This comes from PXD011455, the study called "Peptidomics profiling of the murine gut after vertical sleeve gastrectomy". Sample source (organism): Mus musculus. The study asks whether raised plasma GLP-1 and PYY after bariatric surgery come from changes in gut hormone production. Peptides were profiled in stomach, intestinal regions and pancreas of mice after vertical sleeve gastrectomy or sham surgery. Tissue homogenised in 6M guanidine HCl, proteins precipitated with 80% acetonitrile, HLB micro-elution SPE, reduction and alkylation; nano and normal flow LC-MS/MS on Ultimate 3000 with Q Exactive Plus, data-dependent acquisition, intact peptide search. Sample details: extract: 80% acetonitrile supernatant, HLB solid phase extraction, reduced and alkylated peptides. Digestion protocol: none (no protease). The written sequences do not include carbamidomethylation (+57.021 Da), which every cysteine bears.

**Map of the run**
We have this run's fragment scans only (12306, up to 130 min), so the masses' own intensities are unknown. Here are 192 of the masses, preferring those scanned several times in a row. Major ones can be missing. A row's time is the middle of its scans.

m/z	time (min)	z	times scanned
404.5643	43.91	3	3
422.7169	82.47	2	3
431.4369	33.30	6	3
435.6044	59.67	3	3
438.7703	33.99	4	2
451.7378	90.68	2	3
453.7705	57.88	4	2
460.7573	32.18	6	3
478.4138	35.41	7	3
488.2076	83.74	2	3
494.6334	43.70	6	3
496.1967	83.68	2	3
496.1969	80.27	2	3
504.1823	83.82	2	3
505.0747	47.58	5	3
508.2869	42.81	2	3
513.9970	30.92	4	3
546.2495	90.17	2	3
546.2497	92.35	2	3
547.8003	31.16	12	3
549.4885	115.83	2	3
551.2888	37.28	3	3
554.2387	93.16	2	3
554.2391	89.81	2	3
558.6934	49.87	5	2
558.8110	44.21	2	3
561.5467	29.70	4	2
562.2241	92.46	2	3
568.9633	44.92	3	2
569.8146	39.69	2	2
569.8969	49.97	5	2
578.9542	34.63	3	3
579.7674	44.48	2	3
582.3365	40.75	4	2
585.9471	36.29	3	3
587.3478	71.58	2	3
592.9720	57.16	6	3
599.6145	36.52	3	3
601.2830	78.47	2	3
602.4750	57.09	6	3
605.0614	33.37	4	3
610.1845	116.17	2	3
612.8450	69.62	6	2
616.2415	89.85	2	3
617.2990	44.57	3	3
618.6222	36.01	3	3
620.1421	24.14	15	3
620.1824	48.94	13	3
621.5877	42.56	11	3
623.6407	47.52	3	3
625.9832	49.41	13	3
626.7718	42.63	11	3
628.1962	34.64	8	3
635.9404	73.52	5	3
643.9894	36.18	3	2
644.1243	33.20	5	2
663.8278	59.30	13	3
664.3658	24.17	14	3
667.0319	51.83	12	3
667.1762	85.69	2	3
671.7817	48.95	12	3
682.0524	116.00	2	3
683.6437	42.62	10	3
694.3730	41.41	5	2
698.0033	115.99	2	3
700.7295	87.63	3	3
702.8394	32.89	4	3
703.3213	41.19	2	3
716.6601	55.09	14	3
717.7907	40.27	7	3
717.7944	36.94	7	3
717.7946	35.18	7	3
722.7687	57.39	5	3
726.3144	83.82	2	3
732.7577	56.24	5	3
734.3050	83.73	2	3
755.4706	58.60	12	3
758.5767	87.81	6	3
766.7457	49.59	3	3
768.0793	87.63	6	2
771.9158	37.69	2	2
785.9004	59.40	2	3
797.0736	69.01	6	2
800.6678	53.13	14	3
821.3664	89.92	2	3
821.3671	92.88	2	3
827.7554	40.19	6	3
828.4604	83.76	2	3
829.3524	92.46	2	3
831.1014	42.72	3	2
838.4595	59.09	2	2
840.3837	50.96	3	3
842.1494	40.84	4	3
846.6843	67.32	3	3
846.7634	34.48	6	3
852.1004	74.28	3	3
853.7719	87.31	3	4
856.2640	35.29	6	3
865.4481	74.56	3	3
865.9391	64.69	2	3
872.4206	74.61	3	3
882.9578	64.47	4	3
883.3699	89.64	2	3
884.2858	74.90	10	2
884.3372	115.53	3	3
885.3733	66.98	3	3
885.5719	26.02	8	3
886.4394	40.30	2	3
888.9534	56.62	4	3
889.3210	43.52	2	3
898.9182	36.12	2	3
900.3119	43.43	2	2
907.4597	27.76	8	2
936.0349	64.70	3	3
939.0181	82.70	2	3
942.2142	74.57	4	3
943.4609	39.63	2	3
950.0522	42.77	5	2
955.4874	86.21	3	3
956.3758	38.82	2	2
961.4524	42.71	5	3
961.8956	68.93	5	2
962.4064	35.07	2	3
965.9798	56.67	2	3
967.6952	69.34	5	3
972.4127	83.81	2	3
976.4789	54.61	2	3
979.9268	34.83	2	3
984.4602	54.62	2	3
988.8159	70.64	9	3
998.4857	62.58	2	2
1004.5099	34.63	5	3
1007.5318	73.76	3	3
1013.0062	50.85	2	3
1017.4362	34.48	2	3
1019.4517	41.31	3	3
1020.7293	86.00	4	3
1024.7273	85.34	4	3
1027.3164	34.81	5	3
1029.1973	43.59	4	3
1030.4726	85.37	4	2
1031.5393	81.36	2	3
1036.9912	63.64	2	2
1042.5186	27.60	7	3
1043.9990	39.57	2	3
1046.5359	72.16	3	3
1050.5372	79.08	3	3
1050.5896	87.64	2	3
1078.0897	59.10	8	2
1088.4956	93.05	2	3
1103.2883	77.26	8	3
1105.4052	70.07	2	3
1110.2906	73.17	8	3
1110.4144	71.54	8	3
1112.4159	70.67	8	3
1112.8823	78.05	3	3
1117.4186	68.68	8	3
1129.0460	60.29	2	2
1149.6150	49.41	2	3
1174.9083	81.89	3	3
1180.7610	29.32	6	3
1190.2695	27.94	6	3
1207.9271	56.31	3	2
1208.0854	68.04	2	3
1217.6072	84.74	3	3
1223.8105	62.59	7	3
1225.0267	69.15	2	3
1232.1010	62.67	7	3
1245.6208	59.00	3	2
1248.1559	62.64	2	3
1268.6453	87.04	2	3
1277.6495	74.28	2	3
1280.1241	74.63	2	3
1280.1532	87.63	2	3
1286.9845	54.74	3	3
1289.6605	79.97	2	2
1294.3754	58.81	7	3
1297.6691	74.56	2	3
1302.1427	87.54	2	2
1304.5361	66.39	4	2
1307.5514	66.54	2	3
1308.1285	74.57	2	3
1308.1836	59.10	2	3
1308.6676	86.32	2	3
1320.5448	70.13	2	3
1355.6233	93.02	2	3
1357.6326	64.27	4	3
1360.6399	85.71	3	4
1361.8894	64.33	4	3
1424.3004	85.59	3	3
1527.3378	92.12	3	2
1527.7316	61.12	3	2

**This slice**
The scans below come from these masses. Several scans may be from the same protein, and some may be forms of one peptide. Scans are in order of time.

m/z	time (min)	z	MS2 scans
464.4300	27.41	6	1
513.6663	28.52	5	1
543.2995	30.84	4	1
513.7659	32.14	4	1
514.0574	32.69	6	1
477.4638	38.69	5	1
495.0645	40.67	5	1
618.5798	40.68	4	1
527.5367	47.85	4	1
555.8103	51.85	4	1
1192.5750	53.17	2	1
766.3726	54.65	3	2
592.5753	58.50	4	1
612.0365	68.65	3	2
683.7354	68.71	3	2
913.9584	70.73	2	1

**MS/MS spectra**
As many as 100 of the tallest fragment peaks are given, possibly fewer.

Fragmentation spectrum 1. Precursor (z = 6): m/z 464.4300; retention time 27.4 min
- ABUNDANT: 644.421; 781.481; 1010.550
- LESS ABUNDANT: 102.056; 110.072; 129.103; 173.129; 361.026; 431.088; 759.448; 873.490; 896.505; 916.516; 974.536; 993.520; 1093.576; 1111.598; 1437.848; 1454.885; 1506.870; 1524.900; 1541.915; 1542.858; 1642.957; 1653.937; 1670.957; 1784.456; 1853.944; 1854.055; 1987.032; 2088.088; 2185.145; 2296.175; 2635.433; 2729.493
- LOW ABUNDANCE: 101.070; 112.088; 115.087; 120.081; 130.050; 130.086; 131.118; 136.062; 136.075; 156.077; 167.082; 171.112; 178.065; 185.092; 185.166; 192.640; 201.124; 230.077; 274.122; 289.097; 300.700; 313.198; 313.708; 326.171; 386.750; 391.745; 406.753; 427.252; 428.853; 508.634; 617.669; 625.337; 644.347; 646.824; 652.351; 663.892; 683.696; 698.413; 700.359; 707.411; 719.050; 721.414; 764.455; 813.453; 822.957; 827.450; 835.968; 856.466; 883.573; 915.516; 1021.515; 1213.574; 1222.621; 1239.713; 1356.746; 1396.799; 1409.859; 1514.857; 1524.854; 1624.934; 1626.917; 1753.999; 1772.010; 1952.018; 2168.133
Assigned peaks: immonium E (102.056), immonium H (110.072), immonium R-NH3 (112.088), y1 (156.077), int(ND) (230.077), int(GRV) (313.198), b7-NH3++ (406.753), y6-NH3 (764.455), y6 (781.481), y7 (896.505), y8-NH3 (993.520), y8 (1010.550), y9 (1111.598), y10-H2O (1222.621), b11-NH3 (1239.713), b13-NH3 (1437.848), b13 (1454.885), b14-NH3 (1524.900), b14 (1541.915), a15 (1642.957), b15-NH3 (1653.937), b15 (1670.957), b16-H2O (1753.999), b16 (1772.010), y16 (1853.944), y23-H2O (2635.433)
Interpretation: KTTTRKIVDGRVVSETNDTRVLRH - highly likely
Protein: Keratin, type I cytoskeletal 18 (Krt18, P05784) (or a close relative)

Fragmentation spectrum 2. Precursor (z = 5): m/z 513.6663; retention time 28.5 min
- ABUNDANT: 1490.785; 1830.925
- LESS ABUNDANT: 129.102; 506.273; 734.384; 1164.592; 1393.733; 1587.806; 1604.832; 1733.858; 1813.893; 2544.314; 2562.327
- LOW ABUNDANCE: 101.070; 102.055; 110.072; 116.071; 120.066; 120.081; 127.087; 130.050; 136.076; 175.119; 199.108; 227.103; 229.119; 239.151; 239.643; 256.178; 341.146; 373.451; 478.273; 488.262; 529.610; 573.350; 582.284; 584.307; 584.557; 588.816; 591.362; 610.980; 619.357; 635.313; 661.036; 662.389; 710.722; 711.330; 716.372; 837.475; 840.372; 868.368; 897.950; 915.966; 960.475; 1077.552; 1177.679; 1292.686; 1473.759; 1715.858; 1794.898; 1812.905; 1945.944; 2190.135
Assigned peaks: immonium E (102.055), b2-NH3++ (120.081), immonium Y (136.076), y1 (175.119), int(PT) (199.108), int(PE) (227.103), int(LD) (229.119), b2-NH3 (239.151), b2 (256.178), int(PEN) (341.146), b4-H2O (488.262), b4 (506.273), a5 (591.362), y16+++ (610.980), b5 (619.357), b6-H2O (716.372), b6 (734.384), y16++ (915.966), b8 (960.475), y9 (1077.552), y10 (1164.592), y11 (1292.686), y12 (1393.733), y13-NH3 (1473.759), y13 (1490.785), y14-NH3 (1587.806), y14 (1604.832), y15-H2O (1715.858), y15 (1733.858), y16-H2O (1812.905), y16-NH3 (1813.893), y16 (1830.925), y17 (1945.944)
Interpretation: VRYSLDPENPTKSCKSRGSNLR - almost certain
Protein: Large ribosomal subunit protein uL22 (Rpl17, Q9CPR4)

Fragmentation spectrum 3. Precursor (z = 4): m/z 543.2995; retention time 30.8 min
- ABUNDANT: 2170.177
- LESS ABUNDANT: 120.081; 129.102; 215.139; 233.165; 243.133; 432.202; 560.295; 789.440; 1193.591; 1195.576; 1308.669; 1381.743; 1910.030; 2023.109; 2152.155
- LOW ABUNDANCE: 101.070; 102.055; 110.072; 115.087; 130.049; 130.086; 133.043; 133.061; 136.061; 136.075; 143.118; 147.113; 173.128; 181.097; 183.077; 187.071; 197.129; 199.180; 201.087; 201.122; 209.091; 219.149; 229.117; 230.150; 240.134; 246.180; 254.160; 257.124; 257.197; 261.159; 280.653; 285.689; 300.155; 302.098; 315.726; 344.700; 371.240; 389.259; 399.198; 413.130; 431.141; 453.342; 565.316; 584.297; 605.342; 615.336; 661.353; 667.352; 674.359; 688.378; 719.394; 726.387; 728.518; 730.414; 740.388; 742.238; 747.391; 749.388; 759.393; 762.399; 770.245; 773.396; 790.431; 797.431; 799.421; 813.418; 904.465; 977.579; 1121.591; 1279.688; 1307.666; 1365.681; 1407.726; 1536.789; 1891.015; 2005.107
Assigned peaks: immonium F (120.081), immonium C(cam) (133.043), a2 (233.165), b2 (261.159), y4++ (280.653), y5++ (344.700), b3-H2O (371.240), b3 (389.259), y3 (432.202), y4 (560.295), y6 (789.440), b14-NH3++ (797.431), y14++ (813.418), y7 (904.465), y10 (1193.591), y12 (1365.681), b12 (1381.743), y16 (1910.030), y17-H2O (2005.107), y17 (2023.109), prec (2170.177)
Interpretation: FLKRLFTASTTDTKKPRC - almost certain
Protein: Transmembrane emp24 domain-containing protein 6 (Tmed6, Q9CQG0)

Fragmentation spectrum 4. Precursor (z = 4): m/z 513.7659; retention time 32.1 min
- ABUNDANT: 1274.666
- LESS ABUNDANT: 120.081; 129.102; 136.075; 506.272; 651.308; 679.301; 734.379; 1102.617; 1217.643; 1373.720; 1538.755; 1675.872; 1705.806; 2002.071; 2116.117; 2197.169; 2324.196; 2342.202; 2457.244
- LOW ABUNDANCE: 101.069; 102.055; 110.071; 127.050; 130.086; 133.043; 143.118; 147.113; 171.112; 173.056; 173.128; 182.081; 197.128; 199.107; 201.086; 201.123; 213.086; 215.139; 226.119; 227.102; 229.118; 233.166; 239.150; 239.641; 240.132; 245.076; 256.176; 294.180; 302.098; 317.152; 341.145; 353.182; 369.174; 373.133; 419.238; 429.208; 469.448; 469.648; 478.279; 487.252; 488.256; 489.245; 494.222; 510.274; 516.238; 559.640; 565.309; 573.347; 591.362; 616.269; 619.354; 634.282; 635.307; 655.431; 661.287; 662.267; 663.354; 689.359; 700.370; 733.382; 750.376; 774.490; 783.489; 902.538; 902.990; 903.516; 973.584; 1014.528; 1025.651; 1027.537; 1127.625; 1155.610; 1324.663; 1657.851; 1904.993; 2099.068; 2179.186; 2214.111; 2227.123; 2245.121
Assigned peaks: immonium Q (101.069), y1-H2O (102.055), immonium Y (136.075), y2-H2O (215.139), int(GDE) (302.098), int(GDEA) (373.133), b4 (429.208), int(KDSY) (494.222), b5 (516.238), a6 (651.308), b6-H2O (661.287), b6 (679.301), y8 (902.538), y9 (973.584), y10 (1102.617), y11 (1217.643), y12 (1274.666)
Interpretation: GQKDSYVGDEAQSKRGILT - almost certain
Protein: Actin, cytoplasmic 1 (Actb, P60710) (or a close relative)

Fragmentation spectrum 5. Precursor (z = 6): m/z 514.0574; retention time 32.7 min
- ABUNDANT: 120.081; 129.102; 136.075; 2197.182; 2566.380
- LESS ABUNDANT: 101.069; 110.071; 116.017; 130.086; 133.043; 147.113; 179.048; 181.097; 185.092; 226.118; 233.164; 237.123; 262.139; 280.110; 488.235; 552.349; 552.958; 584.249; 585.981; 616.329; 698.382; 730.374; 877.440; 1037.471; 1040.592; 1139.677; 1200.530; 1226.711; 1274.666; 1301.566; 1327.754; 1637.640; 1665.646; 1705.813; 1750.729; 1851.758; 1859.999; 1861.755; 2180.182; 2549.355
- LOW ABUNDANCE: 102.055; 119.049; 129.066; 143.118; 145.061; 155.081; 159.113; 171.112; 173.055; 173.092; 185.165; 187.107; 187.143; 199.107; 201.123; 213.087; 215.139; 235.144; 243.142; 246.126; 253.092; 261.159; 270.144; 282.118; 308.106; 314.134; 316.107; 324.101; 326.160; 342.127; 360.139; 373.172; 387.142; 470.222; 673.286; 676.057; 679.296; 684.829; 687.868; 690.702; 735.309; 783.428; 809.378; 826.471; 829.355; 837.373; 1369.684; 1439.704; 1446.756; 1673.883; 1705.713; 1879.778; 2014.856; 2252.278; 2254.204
Assigned peaks: immonium E (102.055), immonium H (110.071), immonium F (120.081), y1-H2O (129.102), y1-NH3 (130.086), immonium C(cam) (133.043), immonium Y (136.075), b2 (145.061), y1 (147.113), y2 (262.139), b3 (282.118), int(PED) (342.127), y3-H2O (373.172), y4-H2O (470.222), y4 (488.235), y5 (616.329), y6 (730.374), a7 (809.378), b7 (837.373), y7 (877.440), y8 (1037.471), y9 (1200.530), a13 (1637.640), b13 (1665.646), b15-H2O (1861.755), b15 (1879.778)
Interpretation: GSHFDRHYCGKCCLTYCFNKPEDK - almost certain
Protein: Ubiquitin-ribosomal protein eS31 fusion protein (Rps27a, P62983)

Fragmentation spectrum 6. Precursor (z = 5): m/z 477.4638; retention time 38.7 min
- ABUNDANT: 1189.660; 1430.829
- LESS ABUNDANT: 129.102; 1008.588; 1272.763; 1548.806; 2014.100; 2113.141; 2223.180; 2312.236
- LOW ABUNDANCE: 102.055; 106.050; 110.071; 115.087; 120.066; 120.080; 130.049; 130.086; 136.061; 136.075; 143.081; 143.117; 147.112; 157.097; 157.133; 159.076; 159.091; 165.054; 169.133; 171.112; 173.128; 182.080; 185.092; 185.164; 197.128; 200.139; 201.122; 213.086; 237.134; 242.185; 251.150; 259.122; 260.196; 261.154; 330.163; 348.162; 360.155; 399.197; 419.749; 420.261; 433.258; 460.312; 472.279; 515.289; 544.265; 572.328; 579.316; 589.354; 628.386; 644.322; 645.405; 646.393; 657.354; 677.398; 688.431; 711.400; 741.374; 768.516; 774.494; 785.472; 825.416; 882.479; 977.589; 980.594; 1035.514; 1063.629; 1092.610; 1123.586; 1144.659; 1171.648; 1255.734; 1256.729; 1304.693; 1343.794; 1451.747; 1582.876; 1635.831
Assigned peaks: immonium H (110.071), a2 (115.087), immonium F (120.080), immonium Y (136.075), b2 (143.081), y1 (182.080), int(PFD) (360.155), y15++ (882.479), y8 (977.589), y9 (1092.610), y10-H2O (1171.648), y10 (1189.660), y11 (1304.693), y12 (1451.747), y13 (1548.806), y14 (1635.831), y17 (2014.100), y18 (2113.141), y19-H2O (2223.180), y20 (2312.236)
Interpretation: AAQVHLKSPFDPDNKRVKGIY - almost certain
Protein: Sarcosine dehydrogenase, mitochondrial (Sardh, Q99LB7)
Probable co-eluting peptide: SAKEQIKWSLLK, charge 3, m/z 477.62; its peaks: y1 (147.112), b2 (159.076), y2 (260.196), y4 (460.312), y5 (646.393), b6 (657.354), y9 (1144.659), y10 (1272.763), y11 (1343.794)

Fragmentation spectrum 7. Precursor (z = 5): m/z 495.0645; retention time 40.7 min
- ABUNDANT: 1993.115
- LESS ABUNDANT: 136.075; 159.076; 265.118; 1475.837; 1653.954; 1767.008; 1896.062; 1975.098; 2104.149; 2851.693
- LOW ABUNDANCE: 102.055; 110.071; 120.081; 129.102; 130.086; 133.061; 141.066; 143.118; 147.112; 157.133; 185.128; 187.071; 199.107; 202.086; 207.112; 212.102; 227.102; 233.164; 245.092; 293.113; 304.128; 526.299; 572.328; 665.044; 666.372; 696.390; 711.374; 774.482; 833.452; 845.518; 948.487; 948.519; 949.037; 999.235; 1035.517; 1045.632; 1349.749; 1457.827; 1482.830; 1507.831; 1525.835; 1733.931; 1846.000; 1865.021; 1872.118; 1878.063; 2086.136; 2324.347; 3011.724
Assigned peaks: immonium E (102.055), immonium H (110.071), y1-H2O (129.102), y1-NH3 (130.086), immonium Y (136.075), y1 (147.112), int(LA-CO) (157.133), a2 (159.076), int(LA) (185.128), b2 (187.071), int(EP-CO) (199.107), int(EP) (227.102), int(YE-CO) (265.118), int(YE) (293.113), y17+++ (665.044), y6 (774.482), y7 (845.518), y9 (1045.632), y15 (1767.008), y16-H2O (1878.063), y16 (1896.062), y17-H2O (1975.098), y17 (1993.115), y18-H2O (2104.149)
Interpretation: DAYEPEISRLHDSLATERKIK - highly likely
Protein: Signal peptidase complex subunit 2 (Spcs2, Q9CYN2)

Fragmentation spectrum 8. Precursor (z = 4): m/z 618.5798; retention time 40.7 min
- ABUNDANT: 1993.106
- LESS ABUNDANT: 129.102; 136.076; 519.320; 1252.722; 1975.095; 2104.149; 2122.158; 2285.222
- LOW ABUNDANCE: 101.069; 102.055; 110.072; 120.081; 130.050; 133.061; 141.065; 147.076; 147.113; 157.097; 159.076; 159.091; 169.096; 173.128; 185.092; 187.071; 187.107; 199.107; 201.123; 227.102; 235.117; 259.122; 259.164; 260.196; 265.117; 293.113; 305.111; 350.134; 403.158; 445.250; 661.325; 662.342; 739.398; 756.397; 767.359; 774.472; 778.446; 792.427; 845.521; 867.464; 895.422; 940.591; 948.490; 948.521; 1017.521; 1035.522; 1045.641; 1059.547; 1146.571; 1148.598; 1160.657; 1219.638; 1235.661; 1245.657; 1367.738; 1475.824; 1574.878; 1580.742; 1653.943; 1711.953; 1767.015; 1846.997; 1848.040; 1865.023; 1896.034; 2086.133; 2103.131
The same neutral mass as scan 7, at another charge and at about the same time. Shared peaks include that scan's b2, y1, y6, y7, y9, y15, y16 and y17.
Assigned peaks: immonium E (102.055), immonium H (110.072), y1-H2O (129.102), immonium Y (136.076), y1 (147.113), a2 (159.076), int(IS-CO) (173.128), b2 (187.071), int(EP-CO) (199.107), int(IS) (201.123), int(EP) (227.102), y2 (260.196), int(YE-CO) (265.117), int(YE) (293.113), b3 (350.134), y6 (774.472), y7 (845.521), y8-H2O (940.591), y16++ (948.521), y9 (1045.641), y10 (1160.657), y14 (1653.943), y15 (1767.015), y16 (1896.034), y17-H2O (1975.095), y17 (1993.106), y18-H2O (2104.149), y18 (2122.158), y19 (2285.222)
Interpretation: DAYEPEISRLHDSLATERKIK - almost certain
Protein: Signal peptidase complex subunit 2 (Spcs2, Q9CYN2)

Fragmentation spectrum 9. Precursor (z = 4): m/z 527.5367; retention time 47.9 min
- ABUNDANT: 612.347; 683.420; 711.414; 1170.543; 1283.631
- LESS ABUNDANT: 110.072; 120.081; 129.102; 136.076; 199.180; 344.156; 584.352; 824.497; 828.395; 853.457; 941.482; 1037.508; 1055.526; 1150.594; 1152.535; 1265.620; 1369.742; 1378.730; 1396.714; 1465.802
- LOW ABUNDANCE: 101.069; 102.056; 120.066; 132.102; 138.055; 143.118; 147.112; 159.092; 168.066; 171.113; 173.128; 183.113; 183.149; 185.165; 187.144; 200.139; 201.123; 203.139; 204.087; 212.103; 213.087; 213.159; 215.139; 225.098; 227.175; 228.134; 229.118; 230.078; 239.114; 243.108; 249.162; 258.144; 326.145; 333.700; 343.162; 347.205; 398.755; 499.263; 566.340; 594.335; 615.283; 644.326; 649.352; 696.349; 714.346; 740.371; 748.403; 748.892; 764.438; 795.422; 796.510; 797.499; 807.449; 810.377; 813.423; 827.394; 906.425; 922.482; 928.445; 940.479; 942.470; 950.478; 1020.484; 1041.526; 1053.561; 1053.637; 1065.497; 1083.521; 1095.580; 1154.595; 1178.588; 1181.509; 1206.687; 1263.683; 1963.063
Assigned peaks: immonium H (110.072), int(LV-CO) (185.165), int(TL-CO) (187.144), int(LL-CO) (199.180), int(NL-CO) (200.139), int(LD-CO) (201.123), int(LV) (213.159), int(TL) (215.139), y2-H2O (225.098), int(LL) (227.175), int(NL) (228.134), int(LD) (229.118), int(DN) (230.078), int(TH) (239.114), y2 (243.108), y3-H2O (326.145), int(LDN) (343.162), y3 (344.156), b7-H2O++ (347.205), b5 (499.263), a6 (584.352), b6-H2O (594.335), b6 (612.347), y5 (615.283), a7 (683.420), y6-H2O (696.349), b7 (711.414), y6 (714.346), y13++ (748.403), y7-H2O (810.377), b8 (824.497), y7 (828.395), y8 (941.482), y9-H2O (1037.508), y9 (1055.526), y10-H2O (1152.535), y10 (1170.543), y11-H2O (1265.620), y11 (1283.631), y12 (1396.714), y17 (1963.063)
Interpretation: SGPRTLVLLDNLNVRDTHS - almost certain
Protein: Dolichyl-diphosphooligosaccharide--protein glycosyltransferase 48 kDa subunit (Ddost, O54734)

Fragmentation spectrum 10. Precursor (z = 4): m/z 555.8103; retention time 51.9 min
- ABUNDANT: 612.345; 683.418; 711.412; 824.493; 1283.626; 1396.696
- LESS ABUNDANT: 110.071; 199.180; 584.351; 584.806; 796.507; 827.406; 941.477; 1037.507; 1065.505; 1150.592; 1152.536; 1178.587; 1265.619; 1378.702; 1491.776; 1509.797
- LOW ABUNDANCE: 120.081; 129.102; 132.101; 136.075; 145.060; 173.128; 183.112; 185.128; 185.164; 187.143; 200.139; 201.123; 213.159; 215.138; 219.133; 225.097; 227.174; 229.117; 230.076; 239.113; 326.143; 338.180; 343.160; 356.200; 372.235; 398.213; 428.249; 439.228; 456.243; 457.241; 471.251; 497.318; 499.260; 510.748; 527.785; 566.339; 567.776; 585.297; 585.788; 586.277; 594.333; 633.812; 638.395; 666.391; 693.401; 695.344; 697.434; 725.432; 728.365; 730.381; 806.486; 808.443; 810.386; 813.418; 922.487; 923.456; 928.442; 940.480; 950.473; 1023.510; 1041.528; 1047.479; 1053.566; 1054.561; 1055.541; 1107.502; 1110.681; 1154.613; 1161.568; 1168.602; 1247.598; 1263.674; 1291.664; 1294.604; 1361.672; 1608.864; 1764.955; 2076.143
Against scan 9, the neutral mass is about 113.09 Da heavier. Shared peaks include scan 9's b5, b6, b7 and b8. Moved by the same mass: scan 9's y3 to 457.241 (y4 here), y5 to 728.365 (y6 here), y7 to 941.477 (y8 here), y8 to 1054.561 (y9 here), y9 to 1168.602 (y10 here).
Assigned peaks: immonium H (110.071), y1 (132.101), b2 (145.060), int(LV-CO) (185.164), int(TL-CO) (187.143), int(LL-CO) (199.180), y2-H2O (201.123), int(LV) (213.159), int(TL) (215.138), y2 (219.133), int(HS) (225.097), int(LL) (227.174), int(LD) (229.117), int(DN) (230.076), int(TH) (239.113), int(THS) (326.143), y3-H2O (338.180), int(LDN) (343.160), b4 (398.213), y4-H2O (439.228), int(LLDN) (456.243), y4 (457.241), b5 (499.260), y9++ (527.785), a6 (584.351), y10++ (584.806), b6-H2O (594.333), b6 (612.345), a7 (683.418), b7-H2O (693.401), b7 (711.412), y6 (728.365), b8-H2O (806.486), b8 (824.493), y8 (941.477), y9 (1054.561), y10-H2O (1150.592), y10 (1168.602), y11-H2O (1265.619), y11 (1283.626), y12-H2O (1378.702), y13-H2O (1491.776), y13 (1509.797), y14 (1608.864), y18 (2076.143)
Interpretation: SGPRTLVLLDNLNVRDTHSL - almost certain
Protein: Dolichyl-diphosphooligosaccharide--protein glycosyltransferase 48 kDa subunit (Ddost, O54734)

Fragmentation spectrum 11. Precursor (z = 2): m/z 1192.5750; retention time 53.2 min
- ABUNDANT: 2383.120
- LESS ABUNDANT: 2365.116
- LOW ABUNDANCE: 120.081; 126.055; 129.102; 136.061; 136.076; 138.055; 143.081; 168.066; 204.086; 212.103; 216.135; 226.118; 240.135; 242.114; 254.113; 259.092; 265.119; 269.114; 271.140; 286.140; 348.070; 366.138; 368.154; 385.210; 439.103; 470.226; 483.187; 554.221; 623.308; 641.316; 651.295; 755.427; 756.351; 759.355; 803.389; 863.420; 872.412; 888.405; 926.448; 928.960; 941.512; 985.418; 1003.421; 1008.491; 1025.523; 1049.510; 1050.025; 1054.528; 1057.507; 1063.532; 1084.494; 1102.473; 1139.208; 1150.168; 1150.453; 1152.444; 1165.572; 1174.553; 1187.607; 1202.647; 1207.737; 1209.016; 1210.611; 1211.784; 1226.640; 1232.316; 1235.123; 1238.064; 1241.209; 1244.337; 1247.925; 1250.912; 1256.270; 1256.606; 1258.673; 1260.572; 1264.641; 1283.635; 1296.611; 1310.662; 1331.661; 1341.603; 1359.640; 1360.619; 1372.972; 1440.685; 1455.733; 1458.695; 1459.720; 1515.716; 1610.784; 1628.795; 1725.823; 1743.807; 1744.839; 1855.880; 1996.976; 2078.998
Assigned peaks: immonium Y (136.076), b2 (259.092), y2 (269.114), int(GID) (286.140), int(VGID) (385.210), y6-H2O (623.308), y6 (641.316), y7 (756.351), b6 (759.355), b16-H2O++ (863.420), b16++ (872.412), b7 (888.405), y9 (926.448), b17++ (928.960), y18++ (941.512), b8-H2O (985.418), b8 (1003.421), y10 (1025.523), b20-H2O++ (1049.510), b20-NH3++ (1050.025), y20-H2O++ (1054.528), y20++ (1063.532), b9-H2O (1084.494), b9 (1102.473), b11 (1260.572), y13-H2O (1264.641), b12-H2O (1341.603), b12 (1359.640), b13-H2O (1440.685), b13 (1458.695), b14 (1515.716), b15-H2O (1610.784), b15 (1628.795), b16-H2O (1725.823), b16 (1743.807), y19 (1996.976)
Interpretation: EEEDKKEDVGTVVGIDLGTTYS - almost certain
Protein: Endoplasmic reticulum chaperone BiP (Hspa5, P20029)

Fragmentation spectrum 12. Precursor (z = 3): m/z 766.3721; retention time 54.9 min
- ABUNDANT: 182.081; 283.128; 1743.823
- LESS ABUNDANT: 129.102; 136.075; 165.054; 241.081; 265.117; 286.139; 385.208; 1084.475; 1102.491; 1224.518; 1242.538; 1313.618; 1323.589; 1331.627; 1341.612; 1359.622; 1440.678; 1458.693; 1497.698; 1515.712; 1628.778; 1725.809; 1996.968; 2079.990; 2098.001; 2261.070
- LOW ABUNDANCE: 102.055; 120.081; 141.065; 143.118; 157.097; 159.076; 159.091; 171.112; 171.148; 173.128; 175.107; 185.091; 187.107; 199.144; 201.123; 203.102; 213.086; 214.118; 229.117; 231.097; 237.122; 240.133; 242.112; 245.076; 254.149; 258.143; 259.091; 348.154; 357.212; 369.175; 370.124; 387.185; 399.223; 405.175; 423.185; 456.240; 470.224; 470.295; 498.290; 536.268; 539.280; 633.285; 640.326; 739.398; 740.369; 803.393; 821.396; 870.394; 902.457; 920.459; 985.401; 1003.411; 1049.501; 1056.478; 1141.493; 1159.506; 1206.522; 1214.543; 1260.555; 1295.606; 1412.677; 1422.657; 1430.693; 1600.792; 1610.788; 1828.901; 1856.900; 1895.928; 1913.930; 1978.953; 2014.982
Compared with scan 11, this peptide measures about 87.04 Da lighter. Shared peaks include scan 11's b2, b8, b9, b11, b12, b13, b14 and b16.
Assigned peaks: a1 (102.055), int(VG-CO) (129.102), immonium Y (136.075), int(GT-H2O) (141.065), int(GI-CO) (143.118), int(VG) (157.097), int(GT) (159.076), int(GI) (171.112), int(VV-CO) (171.148), int(TV-CO) (173.128), int(TT-CO) (175.107), y1 (182.081), int(TT-H2O) (185.091), int(VV) (199.144), int(TV) (201.123), int(TT) (203.102), int(ID) (229.117), a2 (231.097), int(KE-H2O) (240.133), b2-H2O (241.081), int(ED) (245.076), int(KE) (258.143), b2 (259.091), y2-H2O (265.117), y2 (283.128), int(GID) (286.139), int(VGTV) (357.212), b3-H2O (370.124), int(VGID) (385.208), int(DLGT) (387.185), int(GIDL) (399.223), y4-H2O (423.185), y5-H2O (536.268), y8-H2O (821.396), b8-H2O (985.401), b8 (1003.411), b20-H2O++ (1049.501), b9-H2O (1084.475), b9 (1102.491), b10-H2O (1141.493), b10 (1159.506), b11-H2O (1242.538), b11 (1260.555), a12 (1331.627), b12-H2O (1341.612), b12 (1359.622), a13 (1430.693), b13-H2O (1440.678), b13 (1458.693), b14-H2O (1497.698), b14 (1515.712), b15-H2O (1610.788), b16-H2O (1725.809), b16 (1743.823), a17 (1828.901), b17 (1856.900), b18-H2O (1895.928), b18 (1913.930), b19-H2O (1996.968), b19 (2014.982), b20-H2O (2098.001)
Interpretation: EEEDKKEDVGTVVGIDLGTTY - almost certain
Protein: Endoplasmic reticulum chaperone BiP (Hspa5, P20029)

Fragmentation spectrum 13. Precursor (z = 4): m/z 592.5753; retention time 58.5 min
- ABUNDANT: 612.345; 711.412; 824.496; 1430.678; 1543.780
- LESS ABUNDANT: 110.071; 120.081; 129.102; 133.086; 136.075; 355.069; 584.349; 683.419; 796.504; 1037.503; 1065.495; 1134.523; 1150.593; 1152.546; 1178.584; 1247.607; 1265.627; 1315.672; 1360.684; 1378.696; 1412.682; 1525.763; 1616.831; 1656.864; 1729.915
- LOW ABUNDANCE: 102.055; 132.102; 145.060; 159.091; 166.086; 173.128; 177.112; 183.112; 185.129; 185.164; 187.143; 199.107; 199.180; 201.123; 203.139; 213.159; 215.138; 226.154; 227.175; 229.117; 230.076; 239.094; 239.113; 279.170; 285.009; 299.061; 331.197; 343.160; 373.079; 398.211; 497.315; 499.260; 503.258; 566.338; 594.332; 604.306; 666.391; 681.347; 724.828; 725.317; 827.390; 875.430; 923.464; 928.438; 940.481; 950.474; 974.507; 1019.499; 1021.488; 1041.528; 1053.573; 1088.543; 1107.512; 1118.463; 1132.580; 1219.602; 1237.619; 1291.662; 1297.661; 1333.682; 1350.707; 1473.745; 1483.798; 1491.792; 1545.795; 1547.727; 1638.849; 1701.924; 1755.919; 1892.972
Against scan 10, this peptide measures about 147.06 Da heavier. Recurring here: that scan's b2, b4, b5, b6, b7 and b8. Shifted by that mass: that scan's y4 to 604.306 (y5 here), y6 to 875.430 (y7 here), y8 to 1088.543 (y9 here), y10 to 1315.672 (y11 here), y13 to 1656.864 (y14 here).
Assigned peaks: immonium H (110.071), immonium F (120.081), b2 (145.060), y1 (166.086), int(SL-CO) (173.128), int(SL-H2O) (183.112), int(LV-CO) (185.164), int(TL-CO) (187.143), int(LL-CO) (199.180), int(SL) (201.123), int(LV) (213.159), int(TL) (215.138), int(LL) (227.175), int(LD) (229.117), int(DN) (230.076), int(TH) (239.113), y2 (279.170), int(LDN) (343.160), b4 (398.211), b5 (499.260), y4 (503.258), a6 (584.349), b6-H2O (594.332), y5 (604.306), b6 (612.345), a7 (683.419), b7 (711.412), a8 (796.504), b8 (824.496), y7 (875.430), y8 (974.507), y9 (1088.543), y11-H2O (1297.661), y11 (1315.672), y12-H2O (1412.682), y13-H2O (1525.763), y13 (1543.780), y14-H2O (1638.849), y14 (1656.864), y15 (1755.919)
Interpretation: SGPRTLVLLDNLNVRDTHSLF - almost certain
Protein: Dolichyl-diphosphooligosaccharide--protein glycosyltransferase 48 kDa subunit (Ddost, O54734)

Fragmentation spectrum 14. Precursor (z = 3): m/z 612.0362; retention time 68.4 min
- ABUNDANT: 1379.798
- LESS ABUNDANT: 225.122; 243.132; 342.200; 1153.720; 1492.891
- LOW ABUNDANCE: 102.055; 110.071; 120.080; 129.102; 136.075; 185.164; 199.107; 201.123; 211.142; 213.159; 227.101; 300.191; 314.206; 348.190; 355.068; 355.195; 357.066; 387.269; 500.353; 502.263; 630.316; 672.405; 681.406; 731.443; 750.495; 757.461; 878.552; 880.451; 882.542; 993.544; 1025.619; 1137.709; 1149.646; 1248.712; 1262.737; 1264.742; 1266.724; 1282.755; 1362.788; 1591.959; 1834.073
Assigned peaks: a1 (102.055), immonium H (110.071), immonium F (120.080), int(PE-CO) (199.107), int(IP) (211.142), y2-H2O (213.159), b2-H2O (225.122), int(PE) (227.101), b2 (243.132), a3 (314.206), b3 (342.200), int(PEK) (355.195), y3 (387.269), y4 (500.353), int(PEKF) (502.263), y11-H2O++ (681.406), y6 (750.495), y7 (878.552), y8 (1025.619), y9 (1153.720), y10-H2O (1264.742), y10 (1282.755), y11-NH3 (1362.788), y11 (1379.798), y12 (1492.891), y13 (1591.959), prec (1834.073)
Interpretation: (+42.01)-SLVIPEKFQHILRVL - almost certain
Protein: Small ribosomal subunit protein uS13 (Rps18, P62270)

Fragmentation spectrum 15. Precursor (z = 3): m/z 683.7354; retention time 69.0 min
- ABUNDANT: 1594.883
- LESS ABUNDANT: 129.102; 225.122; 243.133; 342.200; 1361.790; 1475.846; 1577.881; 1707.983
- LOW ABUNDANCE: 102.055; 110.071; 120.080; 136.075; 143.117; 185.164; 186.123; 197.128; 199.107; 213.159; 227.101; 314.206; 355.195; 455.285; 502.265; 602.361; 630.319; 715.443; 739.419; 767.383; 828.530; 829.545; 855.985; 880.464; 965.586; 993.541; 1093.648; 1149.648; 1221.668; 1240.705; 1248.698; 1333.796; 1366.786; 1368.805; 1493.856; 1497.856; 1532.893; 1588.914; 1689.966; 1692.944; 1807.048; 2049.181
Compared with scan 14, this peptide measures about 215.10 Da heavier. The peaks in common include scan 14's b2 and b3. Moved by the same mass: scan 14's y3 to 602.361 (y5 here), y4 to 715.443 (y6 here), y6 to 965.586 (y8 here), y7 to 1093.648 (y9 here), y8 to 1240.705 (y10 here).
Assigned peaks: a1 (102.055), immonium H (110.071), immonium F (120.080), int(LV-CO) (185.164), int(PE-CO) (199.107), int(LV) (213.159), b2-H2O (225.122), int(PE) (227.101), b2 (243.133), a3 (314.206), b3 (342.200), int(PEK) (355.195), b4 (455.285), int(PEKF) (502.265), y5 (602.361), int(PEKFQ) (630.319), y6 (715.443), int(PEKFQH) (767.383), y7 (828.530), y8 (965.586), y9 (1093.648), b10 (1221.668), y10 (1240.705), y11 (1368.805), y12 (1497.856), y13-NH3 (1577.881), y13 (1594.883), y14-H2O (1689.966), y14 (1707.983), y15 (1807.048), prec (2049.181)
Interpretation: (+42.01)-SLVIPEKFQHILRVLNT - almost certain
Protein: Small ribosomal subunit protein uS13 (Rps18, P62270)

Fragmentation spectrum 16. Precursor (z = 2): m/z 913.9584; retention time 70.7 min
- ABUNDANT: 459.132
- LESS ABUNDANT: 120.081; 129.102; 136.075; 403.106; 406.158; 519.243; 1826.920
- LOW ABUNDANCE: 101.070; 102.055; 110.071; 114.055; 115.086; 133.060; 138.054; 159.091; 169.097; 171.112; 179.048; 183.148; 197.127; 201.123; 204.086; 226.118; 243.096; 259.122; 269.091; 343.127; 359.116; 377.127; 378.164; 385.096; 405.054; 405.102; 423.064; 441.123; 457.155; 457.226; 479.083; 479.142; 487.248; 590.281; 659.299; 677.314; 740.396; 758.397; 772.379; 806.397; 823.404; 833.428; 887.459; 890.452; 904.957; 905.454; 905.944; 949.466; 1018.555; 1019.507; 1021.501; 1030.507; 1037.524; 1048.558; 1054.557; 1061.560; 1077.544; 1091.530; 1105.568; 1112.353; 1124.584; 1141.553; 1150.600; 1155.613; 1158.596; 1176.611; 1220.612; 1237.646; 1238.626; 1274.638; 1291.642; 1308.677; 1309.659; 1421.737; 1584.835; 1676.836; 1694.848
Assigned peaks: immonium E (102.055), b1 (114.055), immonium F (120.081), y1 (133.060), immonium Y (136.075), b2 (243.096), a3 (378.164), b3 (406.158), b4 (519.243), b5 (590.281), b6-H2O (659.299), b6 (677.314), b7-H2O (772.379), y7 (833.428), y8 (890.452), prec-H2O++ (904.957), prec-NH3++ (905.454), y9-H2O (1019.507), y9 (1037.524), y10 (1150.600), y11-NH3 (1220.612), y11 (1237.646), y12-NH3 (1291.642), y12 (1308.677), y13 (1421.737), y14 (1584.835), b15-H2O (1676.836), b15 (1694.848), prec (1826.920)
Interpretation: (+42.01)-AEYLASIFGTEKDKVN - almost certain
Protein: Splicing factor U2AF 35 kDa subunit (U2af1, Q9D883) (or a close relative)

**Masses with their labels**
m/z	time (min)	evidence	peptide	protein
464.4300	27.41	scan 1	KTTTRKIVDGRVVSETNDTRVLRH	Krt18 (or a close relative)
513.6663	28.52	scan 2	VRYSLDPENPTKSCKSRGSNLR	Rpl17
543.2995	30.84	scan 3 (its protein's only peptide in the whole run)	FLKRLFTASTTDTKKPRC	Tmed6 (rests on one peptide)
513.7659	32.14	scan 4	GQKDSYVGDEAQSKRGILT	Actb (or a close relative)
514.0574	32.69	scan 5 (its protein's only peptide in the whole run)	GSHFDRHYCGKCCLTYCFNKPEDK	Rps27a (rests on one peptide)
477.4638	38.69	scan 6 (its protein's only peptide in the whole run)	AAQVHLKSPFDPDNKRVKGIY	Sardh (rests on one peptide)
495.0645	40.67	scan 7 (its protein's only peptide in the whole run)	DAYEPEISRLHDSLATERKIK	Spcs2 (rests on one peptide)
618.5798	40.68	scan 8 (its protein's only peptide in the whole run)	DAYEPEISRLHDSLATERKIK	Spcs2 (rests on one peptide)
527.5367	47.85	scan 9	SGPRTLVLLDNLNVRDTHS	Ddost
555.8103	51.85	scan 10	SGPRTLVLLDNLNVRDTHSL	Ddost
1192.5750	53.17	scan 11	EEEDKKEDVGTVVGIDLGTTYS	Hspa5
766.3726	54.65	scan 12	EEEDKKEDVGTVVGIDLGTTY	Hspa5
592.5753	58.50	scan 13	SGPRTLVLLDNLNVRDTHSLF	Ddost
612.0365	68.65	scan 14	(+42.01)-SLVIPEKFQHILRVL	Rps18
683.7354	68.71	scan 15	(+42.01)-SLVIPEKFQHILRVLNT	Rps18
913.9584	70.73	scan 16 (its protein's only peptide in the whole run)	(+42.01)-AEYLASIFGTEKDKVN	U2af1 (or a close relative) (rests on one peptide)

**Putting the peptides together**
- Scans 9, 10 and 13: 3 peptides of Dolichyl-diphosphooligosaccharide--protein glycosyltransferase 48 kDa subunit (Ddost, O54734). These scans cover residues 28-48 of its 441 residues.
- Scans 11 and 12: 2 peptides of Endoplasmic reticulum chaperone BiP (Hspa5, P20029). These scans cover residues 20-41 of its 655 residues.
- Scans 14 and 15: 2 peptides of Small ribosomal subunit protein uS13 (Rps18, P62270). These scans cover residues 2-18 of its 152 residues.